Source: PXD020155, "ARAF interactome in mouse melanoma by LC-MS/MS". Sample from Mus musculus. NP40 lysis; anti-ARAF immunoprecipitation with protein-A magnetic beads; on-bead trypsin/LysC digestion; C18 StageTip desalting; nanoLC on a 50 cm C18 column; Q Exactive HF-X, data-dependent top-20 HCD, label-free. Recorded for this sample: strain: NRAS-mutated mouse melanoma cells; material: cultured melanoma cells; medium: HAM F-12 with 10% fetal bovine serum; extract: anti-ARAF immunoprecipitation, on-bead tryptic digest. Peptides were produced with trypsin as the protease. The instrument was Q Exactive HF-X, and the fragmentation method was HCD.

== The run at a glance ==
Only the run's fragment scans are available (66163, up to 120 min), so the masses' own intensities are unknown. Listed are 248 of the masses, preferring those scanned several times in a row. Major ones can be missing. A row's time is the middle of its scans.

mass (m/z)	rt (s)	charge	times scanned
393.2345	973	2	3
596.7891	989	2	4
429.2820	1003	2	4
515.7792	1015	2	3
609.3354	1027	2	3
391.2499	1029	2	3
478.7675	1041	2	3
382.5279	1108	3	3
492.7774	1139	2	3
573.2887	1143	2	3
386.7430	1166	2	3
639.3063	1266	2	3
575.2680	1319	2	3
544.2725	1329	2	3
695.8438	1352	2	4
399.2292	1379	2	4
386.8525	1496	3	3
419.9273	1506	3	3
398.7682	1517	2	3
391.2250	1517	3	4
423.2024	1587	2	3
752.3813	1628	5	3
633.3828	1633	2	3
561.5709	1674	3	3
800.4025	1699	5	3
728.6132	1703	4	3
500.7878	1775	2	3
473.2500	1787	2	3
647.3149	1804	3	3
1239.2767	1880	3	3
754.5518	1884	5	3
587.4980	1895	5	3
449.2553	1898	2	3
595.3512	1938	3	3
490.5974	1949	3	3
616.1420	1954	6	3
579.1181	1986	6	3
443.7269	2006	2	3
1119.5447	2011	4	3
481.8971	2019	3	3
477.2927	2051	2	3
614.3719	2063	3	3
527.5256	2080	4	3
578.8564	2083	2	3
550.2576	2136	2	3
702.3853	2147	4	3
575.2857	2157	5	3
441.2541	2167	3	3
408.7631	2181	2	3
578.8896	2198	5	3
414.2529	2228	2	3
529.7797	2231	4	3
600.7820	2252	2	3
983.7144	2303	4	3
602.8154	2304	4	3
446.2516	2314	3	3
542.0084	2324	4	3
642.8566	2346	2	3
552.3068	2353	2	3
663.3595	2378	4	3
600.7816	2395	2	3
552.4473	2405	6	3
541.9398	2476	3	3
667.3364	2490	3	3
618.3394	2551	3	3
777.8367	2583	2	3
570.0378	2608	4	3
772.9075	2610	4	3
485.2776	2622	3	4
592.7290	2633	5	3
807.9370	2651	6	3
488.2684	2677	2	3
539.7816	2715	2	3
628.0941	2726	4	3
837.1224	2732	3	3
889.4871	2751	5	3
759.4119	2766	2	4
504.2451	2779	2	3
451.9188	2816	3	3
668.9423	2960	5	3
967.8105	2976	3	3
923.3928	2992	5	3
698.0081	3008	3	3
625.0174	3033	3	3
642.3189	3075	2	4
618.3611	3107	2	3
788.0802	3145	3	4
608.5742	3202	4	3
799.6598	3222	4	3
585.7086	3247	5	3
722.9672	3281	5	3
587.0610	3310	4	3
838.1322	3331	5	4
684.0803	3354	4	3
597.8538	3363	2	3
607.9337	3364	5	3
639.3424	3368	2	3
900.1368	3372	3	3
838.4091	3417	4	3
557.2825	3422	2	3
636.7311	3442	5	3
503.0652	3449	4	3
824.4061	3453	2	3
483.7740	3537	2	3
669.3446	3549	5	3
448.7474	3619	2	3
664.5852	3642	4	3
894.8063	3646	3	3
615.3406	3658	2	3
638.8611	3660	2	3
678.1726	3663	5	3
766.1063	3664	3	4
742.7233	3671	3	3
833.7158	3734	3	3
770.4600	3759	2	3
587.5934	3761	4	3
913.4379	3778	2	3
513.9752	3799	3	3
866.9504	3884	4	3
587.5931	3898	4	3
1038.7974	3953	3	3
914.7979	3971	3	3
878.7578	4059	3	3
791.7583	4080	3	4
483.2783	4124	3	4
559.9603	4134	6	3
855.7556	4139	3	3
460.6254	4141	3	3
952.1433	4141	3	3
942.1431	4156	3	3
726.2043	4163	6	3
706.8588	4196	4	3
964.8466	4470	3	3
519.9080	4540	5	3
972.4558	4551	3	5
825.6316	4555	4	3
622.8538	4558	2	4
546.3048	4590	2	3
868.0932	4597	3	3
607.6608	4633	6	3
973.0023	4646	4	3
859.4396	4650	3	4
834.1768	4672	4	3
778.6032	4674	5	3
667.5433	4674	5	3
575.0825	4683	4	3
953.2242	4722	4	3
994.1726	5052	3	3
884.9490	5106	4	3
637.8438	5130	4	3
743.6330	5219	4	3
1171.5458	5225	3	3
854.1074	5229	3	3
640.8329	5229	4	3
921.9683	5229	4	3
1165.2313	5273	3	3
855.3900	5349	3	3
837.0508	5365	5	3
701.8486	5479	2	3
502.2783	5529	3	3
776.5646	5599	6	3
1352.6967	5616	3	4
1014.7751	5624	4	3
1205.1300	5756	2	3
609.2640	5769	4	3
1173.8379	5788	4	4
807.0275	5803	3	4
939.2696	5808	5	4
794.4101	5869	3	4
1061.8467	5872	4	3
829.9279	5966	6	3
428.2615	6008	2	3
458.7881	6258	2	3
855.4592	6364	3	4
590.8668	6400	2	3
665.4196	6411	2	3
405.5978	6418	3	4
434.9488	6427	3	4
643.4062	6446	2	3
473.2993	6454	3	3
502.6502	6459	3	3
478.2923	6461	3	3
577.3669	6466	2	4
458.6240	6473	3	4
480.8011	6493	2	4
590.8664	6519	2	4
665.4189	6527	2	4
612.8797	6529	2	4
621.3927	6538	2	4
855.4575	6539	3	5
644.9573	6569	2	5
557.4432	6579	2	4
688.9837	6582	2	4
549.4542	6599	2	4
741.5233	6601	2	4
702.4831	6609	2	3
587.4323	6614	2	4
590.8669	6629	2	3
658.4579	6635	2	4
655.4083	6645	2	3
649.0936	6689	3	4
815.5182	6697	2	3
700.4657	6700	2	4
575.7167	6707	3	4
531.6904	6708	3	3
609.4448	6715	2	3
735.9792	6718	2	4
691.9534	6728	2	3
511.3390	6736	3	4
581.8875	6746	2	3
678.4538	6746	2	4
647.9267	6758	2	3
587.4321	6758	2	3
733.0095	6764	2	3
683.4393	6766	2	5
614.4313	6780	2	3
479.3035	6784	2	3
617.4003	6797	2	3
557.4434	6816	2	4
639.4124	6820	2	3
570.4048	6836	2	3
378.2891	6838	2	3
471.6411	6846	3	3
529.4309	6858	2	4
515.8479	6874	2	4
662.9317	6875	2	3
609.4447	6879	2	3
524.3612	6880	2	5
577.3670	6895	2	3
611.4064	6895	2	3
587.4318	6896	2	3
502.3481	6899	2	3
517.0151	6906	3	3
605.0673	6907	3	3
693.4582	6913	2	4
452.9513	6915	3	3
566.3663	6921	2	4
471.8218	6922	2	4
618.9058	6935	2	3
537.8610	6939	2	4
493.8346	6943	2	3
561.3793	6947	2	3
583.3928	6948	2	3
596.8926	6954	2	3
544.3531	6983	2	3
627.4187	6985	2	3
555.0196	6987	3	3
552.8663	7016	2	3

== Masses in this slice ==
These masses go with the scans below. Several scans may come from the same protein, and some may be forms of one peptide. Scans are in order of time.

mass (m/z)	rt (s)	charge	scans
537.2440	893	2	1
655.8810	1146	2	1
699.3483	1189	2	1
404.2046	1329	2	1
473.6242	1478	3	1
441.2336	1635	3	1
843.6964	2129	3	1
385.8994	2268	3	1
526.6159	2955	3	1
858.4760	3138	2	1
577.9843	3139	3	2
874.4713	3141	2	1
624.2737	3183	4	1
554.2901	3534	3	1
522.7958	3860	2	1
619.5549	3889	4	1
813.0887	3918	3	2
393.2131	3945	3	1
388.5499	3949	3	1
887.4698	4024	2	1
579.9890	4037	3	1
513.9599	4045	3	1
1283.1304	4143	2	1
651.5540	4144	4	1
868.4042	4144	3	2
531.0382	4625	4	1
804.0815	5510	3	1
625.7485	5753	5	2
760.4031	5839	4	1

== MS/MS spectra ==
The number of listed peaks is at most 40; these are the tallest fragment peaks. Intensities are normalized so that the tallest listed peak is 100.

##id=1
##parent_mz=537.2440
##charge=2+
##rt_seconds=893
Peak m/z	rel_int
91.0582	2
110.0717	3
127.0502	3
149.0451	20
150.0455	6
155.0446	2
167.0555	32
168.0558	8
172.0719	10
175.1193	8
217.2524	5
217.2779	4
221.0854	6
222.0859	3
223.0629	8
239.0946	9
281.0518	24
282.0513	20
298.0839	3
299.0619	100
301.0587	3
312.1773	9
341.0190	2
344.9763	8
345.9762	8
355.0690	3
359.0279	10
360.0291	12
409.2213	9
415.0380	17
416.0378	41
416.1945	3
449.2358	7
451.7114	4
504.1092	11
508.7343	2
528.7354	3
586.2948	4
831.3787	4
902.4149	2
Potential peptides:
1. GNAGGMHHHR - 90%
Source protein: Large ribosomal subunit protein uL15 (Rpl27a, P14115)
Marked peaks:
y1 +R: 175.1193
y2 +H: 312.1773
y3 +H: 449.2358
y4 +H: 586.2948
y7 +GGM: 831.3787
y7 2+: 416.1945
y8 +A: 902.4149
y8 2+: 451.7114
y9 2+ +N: 508.7343
b2 +GN: 172.0719
b2-NH3: 155.0446
prec-NH3 2+: 528.7354
H immonium: 110.0717

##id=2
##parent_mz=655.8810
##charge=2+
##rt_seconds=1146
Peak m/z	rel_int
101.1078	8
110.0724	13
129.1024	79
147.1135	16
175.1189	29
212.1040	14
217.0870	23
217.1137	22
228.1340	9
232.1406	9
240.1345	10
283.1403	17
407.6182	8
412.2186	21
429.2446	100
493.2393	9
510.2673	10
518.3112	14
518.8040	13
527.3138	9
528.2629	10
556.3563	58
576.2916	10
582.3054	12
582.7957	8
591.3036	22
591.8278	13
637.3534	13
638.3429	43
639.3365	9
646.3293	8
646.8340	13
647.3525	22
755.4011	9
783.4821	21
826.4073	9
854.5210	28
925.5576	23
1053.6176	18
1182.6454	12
Potential peptides:
1. KEQAAQVPVKGR - 99%
Source protein: Protein PRRC2B (Prrc2b, Q7TPM1)
Marked peaks:
y1 +R: 175.1189
y2 +G: 232.1406
y5 +PVK: 556.3563
y7 +QV: 783.4821
y8 +A: 854.5210
y9 +A: 925.5576
y10 +Q: 1053.6176
y10 2+: 527.3138
y11 2+ +E: 591.8278
b7: 755.4011
y10-NH3 2+: 518.8040
b2-H2O: 240.1345
b5-H2O: 510.2673
a1: 101.1078

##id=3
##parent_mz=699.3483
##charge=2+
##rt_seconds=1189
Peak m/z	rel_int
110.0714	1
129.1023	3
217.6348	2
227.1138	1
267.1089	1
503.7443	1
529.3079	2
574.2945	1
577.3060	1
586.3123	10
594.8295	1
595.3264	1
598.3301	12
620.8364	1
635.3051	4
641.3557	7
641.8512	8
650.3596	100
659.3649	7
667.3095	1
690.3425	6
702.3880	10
Potential peptides:
1. SRVSVS(+79.97)PGRTSGK - 90%
Source protein: Serine/arginine repetitive matrix protein 1 (Srrm1, Q52KI8)
Marked peaks:
y7: 702.3880
b5: 529.3079
b9 2+: 503.7443
y1-H2O: 129.1023
b2-NH3: 227.1138
b6-H3PO4: 598.3301
b12-H3PO4 2+: 577.3060
prec-H3PO4 2+: 650.3596
prec-H2O 2+: 690.3425

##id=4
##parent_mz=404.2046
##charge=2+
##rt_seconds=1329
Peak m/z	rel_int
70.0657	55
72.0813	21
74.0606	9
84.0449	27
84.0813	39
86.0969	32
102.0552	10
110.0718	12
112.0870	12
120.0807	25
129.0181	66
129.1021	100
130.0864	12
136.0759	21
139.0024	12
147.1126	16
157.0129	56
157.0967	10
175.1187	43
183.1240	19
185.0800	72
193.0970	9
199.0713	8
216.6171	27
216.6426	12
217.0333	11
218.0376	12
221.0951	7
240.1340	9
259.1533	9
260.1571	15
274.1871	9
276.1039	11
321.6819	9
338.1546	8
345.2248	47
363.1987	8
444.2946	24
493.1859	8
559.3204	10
Potential peptides:
1. M(+15.99)TDVAVR - 99%
Source protein: Spermatogenesis-associated serine-rich protein 2 (Spats2, Q8K1N4)
Marked peaks:
y1 +R: 175.1187
y2 +V: 274.1871
y3 +A: 345.2248
y4 +V: 444.2946
y5 +D: 559.3204
y6-H2O 2+: 321.6819
a2: 221.0951
V immonium: 72.0813
T immonium: 74.0606
R-NH3 immonium: 112.0870

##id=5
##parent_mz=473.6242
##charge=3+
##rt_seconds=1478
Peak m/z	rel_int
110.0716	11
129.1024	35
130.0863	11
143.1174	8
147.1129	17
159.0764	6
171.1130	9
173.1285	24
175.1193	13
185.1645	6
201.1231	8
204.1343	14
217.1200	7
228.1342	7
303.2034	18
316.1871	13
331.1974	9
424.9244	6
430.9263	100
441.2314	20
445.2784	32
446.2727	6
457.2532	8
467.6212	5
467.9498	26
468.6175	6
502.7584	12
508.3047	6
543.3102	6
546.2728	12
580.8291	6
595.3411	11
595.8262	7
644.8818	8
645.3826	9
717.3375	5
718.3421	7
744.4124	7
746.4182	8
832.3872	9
Potential peptides: unassigned

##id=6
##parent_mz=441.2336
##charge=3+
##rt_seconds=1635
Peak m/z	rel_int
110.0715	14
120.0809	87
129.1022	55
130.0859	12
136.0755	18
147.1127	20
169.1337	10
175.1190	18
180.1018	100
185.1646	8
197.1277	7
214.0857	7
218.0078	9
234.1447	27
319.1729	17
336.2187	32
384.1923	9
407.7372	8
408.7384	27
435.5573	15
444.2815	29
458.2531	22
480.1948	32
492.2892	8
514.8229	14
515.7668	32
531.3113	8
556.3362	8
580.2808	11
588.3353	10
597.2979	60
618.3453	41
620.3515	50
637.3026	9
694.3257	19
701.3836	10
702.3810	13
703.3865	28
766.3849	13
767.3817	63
Potential peptides:
1. KYDEDLGRVAR - 99%
Source protein: Spermatogenesis-associated serine-rich protein 2 (Spats2, Q8K1N4)
Marked peaks:
y1 +R: 175.1190
y6 2+: 336.2187
y8 2+ +ED: 458.2531
y9 2+ +D: 515.7668
y10 2+ +Y: 597.2979
prec-NH3 3+: 435.5573
Y immonium: 136.0755
Probable co-eluting peptide: HGGGGGGFGGGGFGSR, charge 3, m/z 440.87; its peaks: y3 319.1729, b7 480.1948, y6 580.2808, y7 637.3026, y8 694.3257

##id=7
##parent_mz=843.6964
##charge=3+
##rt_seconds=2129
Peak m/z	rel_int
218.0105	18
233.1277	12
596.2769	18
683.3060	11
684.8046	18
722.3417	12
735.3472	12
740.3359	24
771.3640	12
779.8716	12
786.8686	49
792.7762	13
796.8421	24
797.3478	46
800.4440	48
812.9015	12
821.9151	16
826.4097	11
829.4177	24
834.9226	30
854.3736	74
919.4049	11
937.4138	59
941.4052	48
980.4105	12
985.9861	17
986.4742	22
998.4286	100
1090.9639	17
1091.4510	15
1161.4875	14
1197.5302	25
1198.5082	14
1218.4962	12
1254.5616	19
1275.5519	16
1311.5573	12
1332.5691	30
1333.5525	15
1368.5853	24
Potential peptides:
1. GGSFGGRSSGSPYGGGYGSGGGSGGYGSR - 90%
Source protein: Heterogeneous nuclear ribonucleoprotein A3 (Hnrnpa3, Q8BG05)
Marked peaks:
y6: 596.2769
y7 +S: 683.3060
y8 +G: 740.3359
y9 +G: 797.3478
y10 +G: 854.3736
y11 +S: 941.4052
y12 +G: 998.4286
y13 +Y: 1161.4875
y14 +G: 1218.4962
y15 +G: 1275.5519
y16 +G: 1332.5691
y18 2+ +PY: 796.8421
y25 2+: 1090.9639
b11: 937.4138
b13 +PY: 1197.5302
b14 +G: 1254.5616
b15 +G: 1311.5573
b16 +G: 1368.5853
b16 2+: 684.8046
y12-H2O: 980.4105
b11-H2O: 919.4049

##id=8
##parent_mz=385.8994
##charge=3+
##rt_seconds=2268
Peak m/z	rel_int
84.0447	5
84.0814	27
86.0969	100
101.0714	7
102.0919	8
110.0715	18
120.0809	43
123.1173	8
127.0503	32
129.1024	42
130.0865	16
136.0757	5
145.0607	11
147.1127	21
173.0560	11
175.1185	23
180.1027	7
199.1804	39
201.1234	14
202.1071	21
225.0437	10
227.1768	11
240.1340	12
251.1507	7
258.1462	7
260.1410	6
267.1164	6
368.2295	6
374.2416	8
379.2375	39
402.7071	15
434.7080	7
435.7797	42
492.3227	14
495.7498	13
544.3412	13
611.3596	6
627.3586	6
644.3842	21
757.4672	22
Potential peptides:
1. GDLLLNRVQK - 99%
Source protein: 26S proteasome non-ATPase regulatory subunit 6 (Psmd6, Q99JI4)
Marked peaks:
y1 +K: 147.1127
y3 +VQ: 374.2416
y5 +NR: 644.3842
y6 +L: 757.4672
y6 2+: 379.2375
y7 2+ +L: 435.7797
y8 2+ +L: 492.3227
b2 +GD: 173.0560
y1-H2O: 129.1024
y1-NH3: 130.0865
y5-NH3: 627.3586
a2: 145.0607
a3: 258.1462
internal-LL-CO: 199.1804
internal-LL: 227.1768
Q-NH3 immonium: 84.0447
K-NH3 immonium: 84.0814
L/I immonium: 86.0969
Q immonium: 101.0714

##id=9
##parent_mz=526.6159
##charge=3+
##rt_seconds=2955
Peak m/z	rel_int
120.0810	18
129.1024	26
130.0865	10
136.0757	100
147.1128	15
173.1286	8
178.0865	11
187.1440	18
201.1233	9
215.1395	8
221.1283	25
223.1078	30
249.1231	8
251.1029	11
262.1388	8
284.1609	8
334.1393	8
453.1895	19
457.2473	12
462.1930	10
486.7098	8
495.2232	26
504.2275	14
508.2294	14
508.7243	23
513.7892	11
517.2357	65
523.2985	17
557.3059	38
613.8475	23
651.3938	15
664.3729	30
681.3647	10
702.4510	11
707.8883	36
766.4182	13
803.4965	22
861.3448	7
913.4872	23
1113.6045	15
Potential peptides:
1. YSTLSLFDKYKGR - 99%
Source protein: Protein PRRC2B (Prrc2b, Q7TPM1)
Marked peaks:
y4: 523.2985
y5 +K: 651.3938
y6 +D: 766.4182
y7 +F: 913.4872
y7 2+: 457.2473
y8 2+ +L: 513.7892
y9 +S: 1113.6045
y9 2+: 557.3059
y10 2+ +L: 613.8475
y11 2+ +T: 664.3729
y12 2+ +S: 707.8883
b2 +YS: 251.1029
b3-H2O: 334.1393
a2: 223.1078
internal-LS-CO: 173.1286
internal-TL-CO: 187.1440
internal-LS: 201.1233
internal-TL: 215.1395
F immonium: 120.0810
Y immonium: 136.0757

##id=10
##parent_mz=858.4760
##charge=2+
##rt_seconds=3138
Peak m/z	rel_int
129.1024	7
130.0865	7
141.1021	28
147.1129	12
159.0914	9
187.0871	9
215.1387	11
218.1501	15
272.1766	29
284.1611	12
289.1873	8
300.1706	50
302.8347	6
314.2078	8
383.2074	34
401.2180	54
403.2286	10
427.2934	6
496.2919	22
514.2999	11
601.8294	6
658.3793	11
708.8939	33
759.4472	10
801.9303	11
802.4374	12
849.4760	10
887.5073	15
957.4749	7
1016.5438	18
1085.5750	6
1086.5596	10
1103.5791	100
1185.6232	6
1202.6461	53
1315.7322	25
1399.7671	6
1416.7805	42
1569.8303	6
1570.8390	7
Potential peptides:
1. LWTLVSEQTRVNAAK - 99%
Source protein: Large ribosomal subunit protein uL15 (Rpl27a, P14115)
Marked peaks:
y1 +K: 147.1129
y2 +A: 218.1501
y3 +A: 289.1873
y4 +N: 403.2286
y7 +TRV: 759.4472
y8 +Q: 887.5073
y9 +E: 1016.5438
y10 +S: 1103.5791
y11 +V: 1202.6461
y11 2+: 601.8294
y12 +L: 1315.7322
y13 +T: 1416.7805
y13 2+: 708.8939
y14 2+ +W: 801.9303
b2 +LW: 300.1706
b3 +T: 401.2180
b4 +L: 514.2999
b14: 1569.8303
y1-H2O: 129.1024
y1-NH3: 130.0865
y10-H2O: 1085.5750
y10-NH3: 1086.5596
y11-NH3: 1185.6232
b3-H2O: 383.2074
b4-H2O: 496.2919
a2: 272.1766
prec-H2O 2+: 849.4760
internal-TL: 215.1387
internal-TLV: 314.2078
W immonium: 159.0914
y14 2+ 13C: 802.4374
b14 13C: 1570.8390

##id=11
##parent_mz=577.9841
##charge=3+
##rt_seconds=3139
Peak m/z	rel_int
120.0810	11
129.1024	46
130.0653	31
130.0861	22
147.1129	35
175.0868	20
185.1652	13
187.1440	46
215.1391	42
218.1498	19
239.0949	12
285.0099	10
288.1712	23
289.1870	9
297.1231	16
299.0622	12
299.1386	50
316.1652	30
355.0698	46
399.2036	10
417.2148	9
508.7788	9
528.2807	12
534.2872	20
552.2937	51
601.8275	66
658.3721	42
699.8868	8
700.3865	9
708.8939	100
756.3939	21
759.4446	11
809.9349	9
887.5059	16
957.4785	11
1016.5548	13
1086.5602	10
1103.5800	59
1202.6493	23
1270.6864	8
Compared with scan 10, this peptide measures about 15.99 Da heavier. The peaks in common include scan 10's y3, y7, y8, y9, y10, y11, y11 2+ and y13 2+. Shifted by that mass, divided by the ion's charge: that scan's b2 to 316.1652, b3 to 417.2148, y14 2+ to 809.9349.
Potential peptides:
1. LW(+15.99)TLVSEQTRVNAAK - 90%
Source protein: Large ribosomal subunit protein uL15 (Rpl27a, P14115)
Marked peaks:
y1 +K: 147.1129
y2 +A: 218.1498
y3 +A: 289.1870
y7: 759.4446
y8 +Q: 887.5059
y9 +E: 1016.5548
y9 2+: 508.7788
y10 +S: 1103.5800
y10 2+: 552.2937
y11 +V: 1202.6493
y11 2+: 601.8275
y12 2+ +L: 658.3721
y13 2+ +T: 708.8939
y14 2+ +W(+15.99): 809.9349
b2 +LW(+15.99): 316.1652
b3 +T: 417.2148
y1-H2O: 129.1024
y1-NH3: 130.0861
y10-NH3: 1086.5602
y13-H2O 2+: 699.8868
y13-NH3 2+: 700.3865
b3-H2O: 399.2036
a2: 288.1712
internal-TL-CO: 187.1440
internal-TL: 215.1391

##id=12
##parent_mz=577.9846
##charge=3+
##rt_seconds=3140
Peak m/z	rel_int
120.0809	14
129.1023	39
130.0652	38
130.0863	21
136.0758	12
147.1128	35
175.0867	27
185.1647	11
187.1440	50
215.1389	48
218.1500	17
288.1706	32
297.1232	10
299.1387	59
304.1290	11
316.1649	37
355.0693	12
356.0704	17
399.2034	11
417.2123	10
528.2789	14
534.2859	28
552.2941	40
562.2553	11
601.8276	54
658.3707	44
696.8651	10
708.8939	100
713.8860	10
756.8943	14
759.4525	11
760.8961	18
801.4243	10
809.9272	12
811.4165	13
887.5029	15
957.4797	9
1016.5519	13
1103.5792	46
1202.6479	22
The same precursor as scan 11 and at about the same time. Recurring here: that scan's y9, y10, y10 2+, y11, y11 2+, y12 2+, y13 2+ and y14 2+.
Potential peptides:
1. LW(+15.99)TLVSEQTRVNAAK - 90%
Source protein: Large ribosomal subunit protein uL15 (Rpl27a, P14115)
Marked peaks:
y1 +K: 147.1128
y2 +A: 218.1500
y7: 759.4525
y8 +Q: 887.5029
y9 +E: 1016.5519
y10 +S: 1103.5792
y10 2+: 552.2941
y11 +V: 1202.6479
y11 2+: 601.8276
y12 2+ +L: 658.3707
y13 2+ +T: 708.8939
y14 2+ +W(+15.99): 809.9272
b2 +LW(+15.99): 316.1649
b3 +T: 417.2123
y1-H2O: 129.1023
y1-NH3: 130.0863
y14-NH3 2+: 801.4243
b3-H2O: 399.2034
a2: 288.1706
internal-TL-CO: 187.1440
internal-TL: 215.1389
internal-W(+15.99)T: 304.1290

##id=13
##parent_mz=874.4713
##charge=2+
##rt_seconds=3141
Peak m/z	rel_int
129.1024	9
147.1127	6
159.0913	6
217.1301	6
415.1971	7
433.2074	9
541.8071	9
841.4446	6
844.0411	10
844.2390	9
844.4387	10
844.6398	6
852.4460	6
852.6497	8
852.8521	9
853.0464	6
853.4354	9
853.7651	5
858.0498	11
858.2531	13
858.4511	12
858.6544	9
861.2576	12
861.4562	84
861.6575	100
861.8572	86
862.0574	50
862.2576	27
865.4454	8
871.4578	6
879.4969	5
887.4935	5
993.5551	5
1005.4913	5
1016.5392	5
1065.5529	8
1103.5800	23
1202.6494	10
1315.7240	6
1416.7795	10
Potential peptides:
1. LW(+31.99)TLVSEQTRVNAAK - 40%
Source protein: Large ribosomal subunit protein uL15 (Rpl27a, P14115), if the peptide is right
Marked peaks:
y1 +K: 147.1127
y9: 1016.5392
y10 +S: 1103.5800
y11 +V: 1202.6494
y12 +L: 1315.7240
y13 +T: 1416.7795
b3 +LW(+31.99)T: 433.2074
y1-H2O: 129.1024
b3-H2O: 415.1971
W immonium: 159.0913

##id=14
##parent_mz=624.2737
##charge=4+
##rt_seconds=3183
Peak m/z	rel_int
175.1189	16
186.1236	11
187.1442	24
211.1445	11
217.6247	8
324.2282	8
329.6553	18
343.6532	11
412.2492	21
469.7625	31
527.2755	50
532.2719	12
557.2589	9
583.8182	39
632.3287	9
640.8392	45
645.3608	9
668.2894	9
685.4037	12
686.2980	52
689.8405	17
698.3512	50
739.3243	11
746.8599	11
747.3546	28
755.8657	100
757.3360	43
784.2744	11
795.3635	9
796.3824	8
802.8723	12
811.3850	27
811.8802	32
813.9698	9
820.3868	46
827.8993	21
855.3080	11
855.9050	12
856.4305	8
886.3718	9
Potential peptides:
1. KETES(+79.97)EAEDDNLDDLERHLR - 55%
2. KET(+79.97)ESEAEDDNLDDLERHLR - 35%
Same sequence; the site is what is uncertain.
Source protein: Serine/arginine repetitive matrix protein 1 (Srrm1, Q52KI8)
Marked peaks for the leading candidate:
y1 +R: 175.1189
y6 2+: 412.2492
y7 2+ +D: 469.7625
y8 2+ +D: 527.2755
y9 2+ +L: 583.8182
y10 2+ +N: 640.8392
y11 2+ +D: 698.3512
y12 2+ +D: 755.8657
y13 2+ +E: 820.3868
y14 2+ +A: 855.9050
b6: 784.2744
b7 +A: 855.3080
y10-NH3 2+: 632.3287
y11-NH3 2+: 689.8405
y12-H2O 2+: 746.8599
y12-NH3 2+: 747.3546
y13-H2O 2+: 811.3850
y13-NH3 2+: 811.8802
b5-H3PO4: 557.2589
b6-H3PO4: 686.2980
b6-H3PO4 2+: 343.6532
b7-H3PO4: 757.3360
b8-H3PO4: 886.3718

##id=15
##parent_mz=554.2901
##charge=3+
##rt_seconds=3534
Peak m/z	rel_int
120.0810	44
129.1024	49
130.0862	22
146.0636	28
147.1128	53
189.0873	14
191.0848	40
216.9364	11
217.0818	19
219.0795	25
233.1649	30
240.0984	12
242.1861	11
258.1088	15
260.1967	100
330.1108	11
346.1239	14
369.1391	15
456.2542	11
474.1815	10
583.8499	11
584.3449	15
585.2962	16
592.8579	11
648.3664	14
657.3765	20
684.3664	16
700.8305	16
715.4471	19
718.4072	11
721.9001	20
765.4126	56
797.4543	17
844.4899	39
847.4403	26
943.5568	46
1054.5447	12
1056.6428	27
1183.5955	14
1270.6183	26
Potential peptides:
1. MSEEQLVELRADIK - 99%
Source protein: Spermatogenesis-associated serine-rich protein 2 (Spats2, Q8K1N4)
Marked peaks:
y1 +K: 147.1128
y2 +I: 260.1967
y6: 715.4471
y7 +E: 844.4899
y8 +V: 943.5568
y9 +L: 1056.6428
y10 2+ +Q: 592.8579
y11 2+ +E: 657.3765
y12 2+ +E: 721.9001
y13 2+ +S: 765.4126
b2 +MS: 219.0795
y1-H2O: 129.1024
y1-NH3: 130.0862
y2-H2O: 242.1861
y10-H2O 2+: 583.8499
y11-H2O 2+: 648.3664
b3-H2O: 330.1108
a2: 191.0848
internal-SE-CO: 189.0873
internal-SE: 217.0818
internal-EQ-H2O: 240.0984
internal-EQ: 258.1088
internal-SEE: 346.1239
internal-LRAD: 456.2542
internal-SEEQ: 474.1815

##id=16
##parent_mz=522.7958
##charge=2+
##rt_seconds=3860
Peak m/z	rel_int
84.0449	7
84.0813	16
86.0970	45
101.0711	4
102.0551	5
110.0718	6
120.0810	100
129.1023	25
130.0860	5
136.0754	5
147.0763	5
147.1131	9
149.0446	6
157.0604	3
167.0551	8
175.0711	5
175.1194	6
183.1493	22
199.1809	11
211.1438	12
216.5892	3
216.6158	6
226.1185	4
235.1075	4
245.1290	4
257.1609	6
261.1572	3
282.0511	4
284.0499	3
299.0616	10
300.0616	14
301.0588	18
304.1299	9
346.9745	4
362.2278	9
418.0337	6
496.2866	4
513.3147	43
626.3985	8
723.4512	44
Potential peptides:
1. SSFPLPQLR - 99%
Source protein: Protein PRRC2B (Prrc2b, Q7TPM1)
Marked peaks:
y1 +R: 175.1194
y4 +PQL: 513.3147
y4 2+: 257.1609
y5 +L: 626.3985
y6 +P: 723.4512
y6 2+: 362.2278
b2 +SS: 175.0711
y4-NH3: 496.2866
b2-H2O: 157.0604
b3-H2O: 304.1299
a2: 147.0763
internal-PL-CO: 183.1493
internal-PL: 211.1438
internal-PQ: 226.1185
internal-SF: 235.1075
internal-FP: 245.1290
Q-NH3 immonium: 84.0449
L/I immonium: 86.0970
Q immonium: 101.0711
F immonium: 120.0810

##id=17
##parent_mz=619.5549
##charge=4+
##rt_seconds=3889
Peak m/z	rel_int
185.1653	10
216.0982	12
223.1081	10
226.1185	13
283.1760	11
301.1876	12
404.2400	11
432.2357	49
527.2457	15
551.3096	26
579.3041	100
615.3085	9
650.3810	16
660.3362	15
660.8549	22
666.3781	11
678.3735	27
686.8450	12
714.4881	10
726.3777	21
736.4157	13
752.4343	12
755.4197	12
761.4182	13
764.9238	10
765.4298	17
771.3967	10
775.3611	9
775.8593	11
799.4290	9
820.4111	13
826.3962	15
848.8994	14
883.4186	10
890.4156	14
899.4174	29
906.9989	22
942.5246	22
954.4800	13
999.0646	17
Potential peptides:
1. RGFAFVTFDDHDTVDKIVVQK + a calcium ion in place of two protons (+37.947 Da) (site open) - 40%
Source protein: Heterogeneous nuclear ribonucleoprotein A3 (Hnrnpa3, Q8BG05), if the peptide is right
Marked peaks:
y6: 714.4881
y11 2+: 660.3362
y13 2+ +DD: 775.3611
y14 2+ +F: 848.8994
y15 2+ +T: 899.4174
b4: 432.2357
b5 +F: 579.3041
b6 +V: 678.3735
y15-H2O 2+: 890.4156
a4: 404.2400
a5: 551.3096
a6: 650.3810
y13 2+ 13C: 775.8593

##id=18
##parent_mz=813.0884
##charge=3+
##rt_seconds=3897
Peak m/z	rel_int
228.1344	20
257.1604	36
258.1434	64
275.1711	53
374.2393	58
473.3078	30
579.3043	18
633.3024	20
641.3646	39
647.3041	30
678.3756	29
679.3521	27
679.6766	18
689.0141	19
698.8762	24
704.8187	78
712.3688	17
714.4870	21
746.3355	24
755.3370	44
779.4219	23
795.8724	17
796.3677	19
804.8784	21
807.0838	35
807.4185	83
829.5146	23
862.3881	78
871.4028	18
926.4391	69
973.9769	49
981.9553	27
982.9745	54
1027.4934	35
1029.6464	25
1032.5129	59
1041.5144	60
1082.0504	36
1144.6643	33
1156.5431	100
Potential peptides:
1. RGFAFVTFDDHDTVDKIVVQK - 99%
Source protein: Heterogeneous nuclear ribonucleoprotein A3 (Hnrnpa3, Q8BG05)
Marked peaks:
y2 +QK: 275.1711
y3 +V: 374.2393
y4 +V: 473.3078
y6 +KI: 714.4870
y7 +D: 829.5146
y10 +DTV: 1144.6643
y11 2+ +H: 641.3646
y12 2+ +D: 698.8762
b5: 579.3043
b6 +V: 678.3756
b7 +T: 779.4219
b9 +FD: 1041.5144
b10 +D: 1156.5431
b11 2+ +H: 647.3041
b12 2+ +D: 704.8187
b13 2+ +T: 755.3370
b14 2+ +V: 804.8784
b15 2+ +D: 862.3881
b16 2+ +K: 926.4391
b17 2+ +I: 982.9745
b18 2+ +V: 1032.5129
b19 2+ +V: 1082.0504
y2-H2O: 257.1604
y2-NH3: 258.1434
b13-H2O 2+: 746.3355
b14-H2O 2+: 795.8724
b14-NH3 2+: 796.3677
b17-H2O 2+: 973.9769
prec-H2O 3+: 807.0838
prec-NH3 3+: 807.4185
internal-VQ: 228.1344

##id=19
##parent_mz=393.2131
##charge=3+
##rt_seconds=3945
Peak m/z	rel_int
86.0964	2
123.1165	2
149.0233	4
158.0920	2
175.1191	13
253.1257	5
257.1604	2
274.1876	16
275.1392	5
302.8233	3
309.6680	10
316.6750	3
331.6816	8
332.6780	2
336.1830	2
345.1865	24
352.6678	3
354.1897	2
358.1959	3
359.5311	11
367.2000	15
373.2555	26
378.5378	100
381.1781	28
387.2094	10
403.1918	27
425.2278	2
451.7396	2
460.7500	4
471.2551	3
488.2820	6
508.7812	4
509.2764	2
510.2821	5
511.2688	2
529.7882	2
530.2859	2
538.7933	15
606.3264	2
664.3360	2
Potential peptides:
1. TGVAPIIDVVR with a calcium ion in place of two protons (+37.947 Da); the site is not settled - 90%
Source protein: Large ribosomal subunit protein uL15 (Rpl27a, P14115)
Marked peaks:
y1 +R: 175.1191
y2 +V: 274.1876
y3 +V: 373.2555
y7 2+: 425.2278
y8 2+ +A: 460.7500
y9 2+ +V: 510.2821
y10 2+ +G: 538.7933
y10 3+: 359.5311
y1-NH3: 158.0920
y2-NH3: 257.1604
y8-H2O 2+: 451.7396
y10-H2O 2+: 529.7882
prec-H2O 3+: 387.2094
L/I immonium: 86.0964
y10-H2O 2+ 13C: 530.2859

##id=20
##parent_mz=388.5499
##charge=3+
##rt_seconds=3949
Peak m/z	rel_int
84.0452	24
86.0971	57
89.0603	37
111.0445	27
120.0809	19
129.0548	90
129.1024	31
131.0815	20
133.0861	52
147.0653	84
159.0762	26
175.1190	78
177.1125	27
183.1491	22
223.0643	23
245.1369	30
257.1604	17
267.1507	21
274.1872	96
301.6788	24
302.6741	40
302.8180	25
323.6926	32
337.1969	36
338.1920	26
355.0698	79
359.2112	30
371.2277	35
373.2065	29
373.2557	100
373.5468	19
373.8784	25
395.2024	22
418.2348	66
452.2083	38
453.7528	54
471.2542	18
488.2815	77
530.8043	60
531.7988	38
Compared with scan 19, the neutral mass is about 13.99 Da lighter. Shared peaks include scan 19's y1, y2 and y3. Moved by the same mass, divided by the ion's charge: that scan's y7 2+ to 418.2348, y8 2+ to 453.7528, y10 2+ to 531.7988.
Potential peptides:
1. TGVAPIIDVVR + an aluminium ion in place of three protons (+23.958 Da) (site open) - 90%
Source protein: Large ribosomal subunit protein uL15 (Rpl27a, P14115)
Marked peaks:
y1 +R: 175.1190
y2 +V: 274.1872
y3 +V: 373.2557
y7 2+: 418.2348
y8 2+ +A: 453.7528
y10 2+ +GV: 531.7988
b2 +TG: 159.0762
y2-NH3: 257.1604
a2: 131.0815
L/I immonium: 86.0971

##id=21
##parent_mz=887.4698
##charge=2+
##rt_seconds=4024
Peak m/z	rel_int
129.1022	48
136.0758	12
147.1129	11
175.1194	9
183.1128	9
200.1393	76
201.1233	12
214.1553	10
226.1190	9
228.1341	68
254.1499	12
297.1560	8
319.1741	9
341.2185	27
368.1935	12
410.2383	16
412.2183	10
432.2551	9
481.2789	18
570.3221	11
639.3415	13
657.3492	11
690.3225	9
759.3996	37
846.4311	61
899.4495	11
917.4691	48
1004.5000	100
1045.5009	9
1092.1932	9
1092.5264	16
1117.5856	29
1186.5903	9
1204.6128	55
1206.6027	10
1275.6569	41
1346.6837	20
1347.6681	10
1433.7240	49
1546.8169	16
Potential peptides:
1. NIISAASLSASPTELGSR - 99%
Source protein: Protein PRRC2B (Prrc2b, Q7TPM1)
Marked peaks:
y1 +R: 175.1194
y3 +GS: 319.1741
y4 +L: 432.2551
y7 +PTE: 759.3996
y8 +S: 846.4311
y9 +A: 917.4691
y10 +S: 1004.5000
y11 +L: 1117.5856
y12 +S: 1204.6128
y13 +A: 1275.6569
y14 +A: 1346.6837
y15 +S: 1433.7240
y16 +I: 1546.8169
b2 +NI: 228.1341
b3 +I: 341.2185
b6 +SAA: 570.3221
b7 +S: 657.3492
y9-H2O: 899.4495
y12-H2O: 1186.5903
b4-H2O: 410.2383
b5-H2O: 481.2789
b7-H2O: 639.3415
a2: 200.1393
internal-IS-H2O: 183.1128
internal-IS: 201.1233

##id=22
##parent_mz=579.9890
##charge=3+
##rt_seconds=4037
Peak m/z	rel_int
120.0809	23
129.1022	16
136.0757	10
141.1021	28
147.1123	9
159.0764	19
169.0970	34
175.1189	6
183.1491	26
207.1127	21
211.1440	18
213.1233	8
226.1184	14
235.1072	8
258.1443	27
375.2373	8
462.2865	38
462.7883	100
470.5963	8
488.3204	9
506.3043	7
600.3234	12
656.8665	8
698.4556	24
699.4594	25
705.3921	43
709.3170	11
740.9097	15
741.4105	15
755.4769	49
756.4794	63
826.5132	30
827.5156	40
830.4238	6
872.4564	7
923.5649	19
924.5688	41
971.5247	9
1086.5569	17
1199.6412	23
Against scan 20, this peptide measures about 574.32 Da heavier. Shared peaks include that scan's b2. Moved by the same mass, divided by the ion's charge: scan 20's y7 2+ to 705.3921 (y12 2+ here), y8 2+ to 740.9097 (y13 2+ here).
Potential peptides:
1. TGVAPIIDVVRSGYYK - 99%
Source protein: Large ribosomal subunit protein uL15 (Rpl27a, P14115)
Marked peaks:
y1 +K: 147.1123
y7: 872.4564
y8 +V: 971.5247
y9 +D: 1086.5569
y10 +I: 1199.6412
y10 2+: 600.3234
y11 2+ +I: 656.8665
y12 2+ +P: 705.3921
y13 2+ +A: 740.9097
b2 +TG: 159.0764
b3 +V: 258.1443
y1-H2O: 129.1022
Y immonium: 136.0757
y13 2+ 13C: 741.4105
Probable co-eluting peptide: FSPAGPILSIR, charge 2, m/z 579.34; its peaks: y1 175.1189, b2 235.1072, y3 375.2373, y4 488.3204, y6 698.4556, y7 755.4769, y8 826.5132, y9 923.5649

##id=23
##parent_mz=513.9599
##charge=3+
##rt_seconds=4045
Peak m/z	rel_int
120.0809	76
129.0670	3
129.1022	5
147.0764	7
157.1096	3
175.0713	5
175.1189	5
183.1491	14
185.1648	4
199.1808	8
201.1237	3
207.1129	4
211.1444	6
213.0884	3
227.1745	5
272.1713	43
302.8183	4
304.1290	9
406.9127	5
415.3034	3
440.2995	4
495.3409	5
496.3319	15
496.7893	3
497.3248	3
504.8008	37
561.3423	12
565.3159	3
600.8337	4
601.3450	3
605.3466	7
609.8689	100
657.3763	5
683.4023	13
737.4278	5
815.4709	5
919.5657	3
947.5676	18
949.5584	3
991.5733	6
Against scan 16, this peptide measures about 495.28 Da heavier. Recurring here: that scan's b2 and y1. Shifted by that mass, divided by the ion's charge: scan 16's y4 2+ to 504.8008 (y8 2+ here), y6 2+ to 609.8689 (y10 2+ here).
Potential peptides:
1. SSFPLPQLRLEPR - 99%
Source protein: Protein PRRC2B (Prrc2b, Q7TPM1)
Marked peaks:
y1 +R: 175.1189
y2 +P: 272.1713
y8 2+: 504.8008
y9 2+ +L: 561.3423
y10 2+ +P: 609.8689
y10 3+: 406.9127
y11 2+ +F: 683.4023
b2 +SS: 175.0713
y1-H2O: 157.1096
y8-NH3: 991.5733
b3-H2O: 304.1290
a2: 147.0764
internal-PL-CO: 183.1491
internal-PL: 211.1444
internal-PQLRLE: 737.4278
F immonium: 120.0809

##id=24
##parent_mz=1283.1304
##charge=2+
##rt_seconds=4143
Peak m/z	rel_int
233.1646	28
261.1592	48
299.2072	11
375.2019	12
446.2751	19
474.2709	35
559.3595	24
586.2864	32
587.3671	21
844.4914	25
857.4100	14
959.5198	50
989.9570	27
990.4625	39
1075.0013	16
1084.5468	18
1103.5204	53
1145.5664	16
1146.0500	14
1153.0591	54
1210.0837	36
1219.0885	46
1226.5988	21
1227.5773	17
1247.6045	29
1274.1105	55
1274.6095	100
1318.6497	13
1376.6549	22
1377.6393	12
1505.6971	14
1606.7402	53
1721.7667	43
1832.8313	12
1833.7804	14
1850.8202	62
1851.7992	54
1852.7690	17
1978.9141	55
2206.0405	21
Potential peptides:
1. IFVGGIKEDTEEYNLRDYFEK - 99%
Source protein: Heterogeneous nuclear ribonucleoprotein A3 (Hnrnpa3, Q8BG05)
Marked peaks:
y4: 586.2864
y6 +RD: 857.4100
y8 +NL: 1084.5468
y9 +Y: 1247.6045
y10 +E: 1376.6549
y11 +E: 1505.6971
y12 +T: 1606.7402
y13 +D: 1721.7667
y14 +E: 1850.8202
y15 +K: 1978.9141
y15 2+: 989.9570
y17 2+ +GI: 1075.0013
y18 +G: 2206.0405
y18 2+: 1103.5204
y19 2+ +V: 1153.0591
y20 2+ +F: 1226.5988
b2 +IF: 261.1592
b5 +VGG: 474.2709
b8 +IKE: 844.4914
b9 +D: 959.5198
b12 +TEE: 1318.6497
b19 2+: 1145.5664
b20 2+ +E: 1210.0837
y14-H2O: 1832.8313
y14-NH3: 1833.7804
a2: 233.1646
a5: 446.2751
prec-H2O 2+: 1274.1105
prec-NH3 2+: 1274.6095
internal-GIK: 299.2072
y15 2+ 13C: 990.4625

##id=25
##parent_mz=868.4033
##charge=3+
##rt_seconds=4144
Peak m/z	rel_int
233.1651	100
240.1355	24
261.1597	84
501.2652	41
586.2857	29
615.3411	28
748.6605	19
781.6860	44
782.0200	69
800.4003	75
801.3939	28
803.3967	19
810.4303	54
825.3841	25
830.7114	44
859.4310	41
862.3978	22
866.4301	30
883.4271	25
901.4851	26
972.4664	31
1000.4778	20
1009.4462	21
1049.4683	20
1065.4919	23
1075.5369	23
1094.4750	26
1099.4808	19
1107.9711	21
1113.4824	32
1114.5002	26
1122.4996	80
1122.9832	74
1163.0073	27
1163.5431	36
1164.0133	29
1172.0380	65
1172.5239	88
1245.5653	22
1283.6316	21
Potential peptides:
1. IFVGGIKEDTEEYNLRDYFEK and a calcium ion in place of two protons (+37.947 Da), position not fixed by the fragments - 40%
Source protein: Heterogeneous nuclear ribonucleoprotein A3 (Hnrnpa3, Q8BG05), if the peptide is right
Marked peaks:
y4: 586.2857
y18 2+: 1122.4996
y18 3+: 748.6605
y19 2+ +V: 1172.0380
y19 3+: 781.6860
y20 2+ +F: 1245.5653
y20 3+: 830.7114
b2 +IF: 261.1597
b17 2+: 1009.4462
y18-H2O 2+: 1113.4824
y19-H2O 2+: 1163.0073
a2: 233.1651
prec-H2O 3+: 862.3978
y19 3+ 13C: 782.0200

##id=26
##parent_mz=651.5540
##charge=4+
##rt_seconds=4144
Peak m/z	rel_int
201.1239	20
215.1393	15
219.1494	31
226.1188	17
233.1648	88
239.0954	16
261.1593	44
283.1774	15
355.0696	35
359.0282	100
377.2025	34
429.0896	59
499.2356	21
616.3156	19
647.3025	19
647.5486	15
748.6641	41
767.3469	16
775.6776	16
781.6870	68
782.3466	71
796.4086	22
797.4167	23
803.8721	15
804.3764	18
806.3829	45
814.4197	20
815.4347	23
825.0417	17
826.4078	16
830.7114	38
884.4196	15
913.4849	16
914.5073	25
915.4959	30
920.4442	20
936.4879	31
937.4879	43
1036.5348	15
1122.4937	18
Potential peptides:
1. IFVGGIKEDTEEYNLRDYFEK with a calcium ion in place of two protons (+37.947 Da) (unlocalised) - 40%
Source protein: Heterogeneous nuclear ribonucleoprotein A3 (Hnrnpa3, Q8BG05), if the peptide is right
Marked peaks:
y12 2+: 803.8721
y18 2+: 1122.4937
y18 3+: 748.6641
y19 3+ +V: 781.6870
y20 3+ +F: 830.7114
b2 +IF: 261.1593
b9 2+: 499.2356
a2: 233.1648
prec-NH3 4+: 647.3025
prec-NH3 4+ 13C: 647.5486
y12 2+ 13C: 804.3764

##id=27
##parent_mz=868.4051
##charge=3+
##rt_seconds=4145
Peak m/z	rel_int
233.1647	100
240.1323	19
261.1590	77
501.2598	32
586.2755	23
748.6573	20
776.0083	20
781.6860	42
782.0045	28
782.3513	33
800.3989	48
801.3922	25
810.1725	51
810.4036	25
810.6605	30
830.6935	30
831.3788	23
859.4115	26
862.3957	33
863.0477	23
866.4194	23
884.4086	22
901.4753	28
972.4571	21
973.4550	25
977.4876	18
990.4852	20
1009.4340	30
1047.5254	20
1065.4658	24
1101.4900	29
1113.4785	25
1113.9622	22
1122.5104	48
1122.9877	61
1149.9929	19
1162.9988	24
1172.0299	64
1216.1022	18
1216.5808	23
Potential peptides:
1. IFVGGIKEDTEEYNLRDYFEK, carrying a calcium ion in place of two protons (+37.947 Da) at an undetermined site - 40%
Source protein: Heterogeneous nuclear ribonucleoprotein A3 (Hnrnpa3, Q8BG05), if the peptide is right
Marked peaks:
y4: 586.2755
y16 2+: 1065.4658
y18 2+ +GG: 1122.5104
y18 3+: 748.6573
y19 2+ +V: 1172.0299
y19 3+: 781.6860
b2 +IF: 261.1590
y18-H2O 2+: 1113.4785
y18-NH3 2+: 1113.9622
y19-H2O 2+: 1162.9988
a2: 233.1647
prec-H2O 3+: 862.3957

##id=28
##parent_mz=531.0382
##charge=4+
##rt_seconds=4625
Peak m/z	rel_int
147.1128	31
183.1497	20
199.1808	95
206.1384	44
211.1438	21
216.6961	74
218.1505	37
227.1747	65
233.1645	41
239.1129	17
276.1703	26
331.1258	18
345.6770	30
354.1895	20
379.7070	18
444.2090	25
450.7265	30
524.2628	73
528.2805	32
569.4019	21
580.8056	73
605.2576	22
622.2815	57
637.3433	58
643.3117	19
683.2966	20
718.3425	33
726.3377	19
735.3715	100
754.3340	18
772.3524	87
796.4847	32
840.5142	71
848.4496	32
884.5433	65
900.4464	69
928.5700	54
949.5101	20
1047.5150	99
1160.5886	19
Potential peptides:
1. YKDTNLLILFKEDYFAK - 99%
Source protein: Lupus La protein homolog (Ssb, P32067)
Marked peaks:
y1 +K: 147.1128
y2 +A: 218.1505
y4 +YF: 528.2805
y5 +D: 643.3117
y6 +E: 772.3524
y7 +K: 900.4464
y7 2+: 450.7265
y8 +F: 1047.5150
y8 2+: 524.2628
y9 +L: 1160.5886
y9 2+: 580.8056
y10 2+ +I: 637.3433
b5: 622.2815
b6 +L: 735.3715
b7 +L: 848.4496
y6-H2O: 754.3340
b5-NH3: 605.2576
b6-NH3: 718.3425
internal-LL-CO: 199.1808
internal-LL: 227.1747
internal-FK: 276.1703
internal-DTN: 331.1258
internal-DTNL: 444.2090

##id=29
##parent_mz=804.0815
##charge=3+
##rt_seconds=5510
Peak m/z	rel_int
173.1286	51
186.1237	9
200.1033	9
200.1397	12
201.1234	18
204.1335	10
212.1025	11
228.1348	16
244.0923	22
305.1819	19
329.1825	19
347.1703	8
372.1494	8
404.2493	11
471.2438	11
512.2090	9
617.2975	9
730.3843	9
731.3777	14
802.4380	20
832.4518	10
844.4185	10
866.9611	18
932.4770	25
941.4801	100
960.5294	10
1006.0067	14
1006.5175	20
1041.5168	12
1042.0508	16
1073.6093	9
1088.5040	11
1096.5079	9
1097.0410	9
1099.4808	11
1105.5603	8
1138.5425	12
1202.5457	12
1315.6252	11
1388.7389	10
Potential peptides:
1. TVQAFMEGSASEVLKEWIVTGK - 90%
Source protein: Spermatogenesis-associated serine-rich protein 2 (Spats2, Q8K1N4)
Marked peaks:
y2 +GK: 204.1335
y3 +T: 305.1819
y4 +V: 404.2493
y7 +EWI: 832.4518
y15 2+: 802.4380
y16 2+ +E: 866.9611
y17 2+ +M: 932.4770
y18 2+ +F: 1006.0067
y19 2+ +A: 1041.5168
y20 2+ +Q: 1105.5603
b2 +TV: 201.1234
b3 +Q: 329.1825
y2-H2O: 186.1237
y20-NH3 2+: 1097.0410
a2: 173.1286
internal-QAF: 347.1703

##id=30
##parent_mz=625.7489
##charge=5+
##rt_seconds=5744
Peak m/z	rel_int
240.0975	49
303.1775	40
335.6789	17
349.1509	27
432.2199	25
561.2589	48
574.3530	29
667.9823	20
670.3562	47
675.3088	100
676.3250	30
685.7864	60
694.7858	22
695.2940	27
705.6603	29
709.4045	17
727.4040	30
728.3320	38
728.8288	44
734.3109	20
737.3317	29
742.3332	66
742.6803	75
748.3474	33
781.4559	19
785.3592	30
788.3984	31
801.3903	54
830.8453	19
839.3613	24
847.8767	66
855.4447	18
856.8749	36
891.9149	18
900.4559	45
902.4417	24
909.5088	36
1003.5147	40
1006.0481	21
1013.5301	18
Potential peptides: unidentified

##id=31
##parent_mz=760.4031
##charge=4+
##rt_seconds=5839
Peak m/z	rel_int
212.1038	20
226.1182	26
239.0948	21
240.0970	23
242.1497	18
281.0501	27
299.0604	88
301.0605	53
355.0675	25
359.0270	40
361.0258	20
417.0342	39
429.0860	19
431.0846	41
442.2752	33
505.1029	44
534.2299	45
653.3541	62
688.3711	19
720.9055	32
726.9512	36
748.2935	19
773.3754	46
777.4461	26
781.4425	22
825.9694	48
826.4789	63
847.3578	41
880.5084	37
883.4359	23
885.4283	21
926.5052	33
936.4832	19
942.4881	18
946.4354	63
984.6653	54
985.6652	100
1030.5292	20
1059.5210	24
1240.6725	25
Potential peptides:
1. (+42.01)-MEGMKEVVLQSNPLSLFNVVKPLHMR - 90%
Source protein: Uncharacterized protein (Q3TM80)
Marked peaks:
y5: 653.3541
y6 +K: 781.4425
y7 +V: 880.5084
y10 +FNV: 1240.6725
y12 2+ +SL: 720.9055
y13 2+ +L: 777.4461
y14 2+ +P: 825.9694
y16 2+ +SN: 926.5052
b6: 748.2935
b7 +V: 847.3578
b8 +V: 946.4354
b9 +L: 1059.5210

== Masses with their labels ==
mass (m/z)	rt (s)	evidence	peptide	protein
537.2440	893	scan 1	GNAGGMHHHR	Rpl27a
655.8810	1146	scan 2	KEQAAQVPVKGR	Prrc2b
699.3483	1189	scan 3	SRVSVS(+79.97)PGRTSGK	Srrm1
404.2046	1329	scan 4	M(+15.99)TDVAVR	Spats2
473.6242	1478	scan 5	unknown	-
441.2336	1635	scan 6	KYDEDLGRVAR	Spats2
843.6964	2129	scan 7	GGSFGGRSSGSPYGGGYGSGGGSGGYGSR	Hnrnpa3
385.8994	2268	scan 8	GDLLLNRVQK	Psmd6
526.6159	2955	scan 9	YSTLSLFDKYKGR	Prrc2b
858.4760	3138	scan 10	LWTLVSEQTRVNAAK	Rpl27a
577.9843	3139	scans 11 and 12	LW(+15.99)TLVSEQTRVNAAK	Rpl27a
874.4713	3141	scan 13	LW(+31.99)TLVSEQTRVNAAK (only a guess)	Rpl27a, if the peptide is right
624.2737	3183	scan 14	KETES(+79.97)EAEDDNLDDLERHLR (site uncertain)	Srrm1
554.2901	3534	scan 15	MSEEQLVELRADIK	Spats2
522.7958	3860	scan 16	SSFPLPQLR	Prrc2b
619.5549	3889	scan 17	RGFAFVTFDDHDTVDKIVVQK, carrying a calcium ion in place of two protons (+37.947 Da) at an undetermined site (only a guess)	Hnrnpa3, if the peptide is right
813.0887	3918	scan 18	RGFAFVTFDDHDTVDKIVVQK	Hnrnpa3
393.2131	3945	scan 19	TGVAPIIDVVR and a calcium ion in place of two protons (+37.947 Da), position not fixed by the fragments	Rpl27a
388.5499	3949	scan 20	TGVAPIIDVVR, carrying an aluminium ion in place of three protons (+23.958 Da) at an undetermined site	Rpl27a
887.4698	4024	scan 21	NIISAASLSASPTELGSR	Prrc2b
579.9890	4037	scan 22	TGVAPIIDVVRSGYYK	Rpl27a
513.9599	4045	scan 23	SSFPLPQLRLEPR	Prrc2b
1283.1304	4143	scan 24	IFVGGIKEDTEEYNLRDYFEK	Hnrnpa3
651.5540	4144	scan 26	IFVGGIKEDTEEYNLRDYFEK, carrying a calcium ion in place of two protons (+37.947 Da) at an undetermined site (only a guess)	Hnrnpa3, if the peptide is right
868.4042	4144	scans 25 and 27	IFVGGIKEDTEEYNLRDYFEK and a calcium ion in place of two protons (+37.947 Da), position not fixed by the fragments (only a guess)	Hnrnpa3, if the peptide is right
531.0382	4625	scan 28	YKDTNLLILFKEDYFAK	Ssb
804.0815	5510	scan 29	TVQAFMEGSASEVLKEWIVTGK	Spats2
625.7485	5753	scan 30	unknown	-
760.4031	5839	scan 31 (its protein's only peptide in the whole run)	(+42.01)-MEGMKEVVLQSNPLSLFNVVKPLHMR	Uncharacterized protein (Q3TM80) (rests on one peptide)

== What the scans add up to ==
- Scans 1, 10, 11, 12, 19, 20 and 22: 4 peptides of Large ribosomal subunit protein uL15 (Rpl27a, P14115). These scans cover residues 33-42, 78-92 and 95-110 of its 148 residues. Scan 13 may belong here too.
- Scans 2, 9, 16, 21 and 23: 5 peptides of Protein PRRC2B (Prrc2b, Q7TPM1). These scans cover residues 18-30, 216-233, 301-313 and 898-909 of its 1486 residues.
- Scans 3 and 14: 2 peptides of Serine/arginine repetitive matrix protein 1 (Srrm1, Q52KI8). These scans cover residues 424-436 and 911-930 of its 946 residues.
- Scans 4, 6, 15 and 29: 4 peptides of Spermatogenesis-associated serine-rich protein 2 (Spats2, Q8K1N4). These scans cover residues 65-86, 316-336 and 343-353 of its 545 residues.
- Scans 7, 18 and 24: 3 peptides of Heterogeneous nuclear ribonucleoprotein A3 (Hnrnpa3, Q8BG05). These scans cover residues 128-148, 167-187 and 349-377 of its 379 residues. Scans 17, 25, 26 and 27 may belong here too.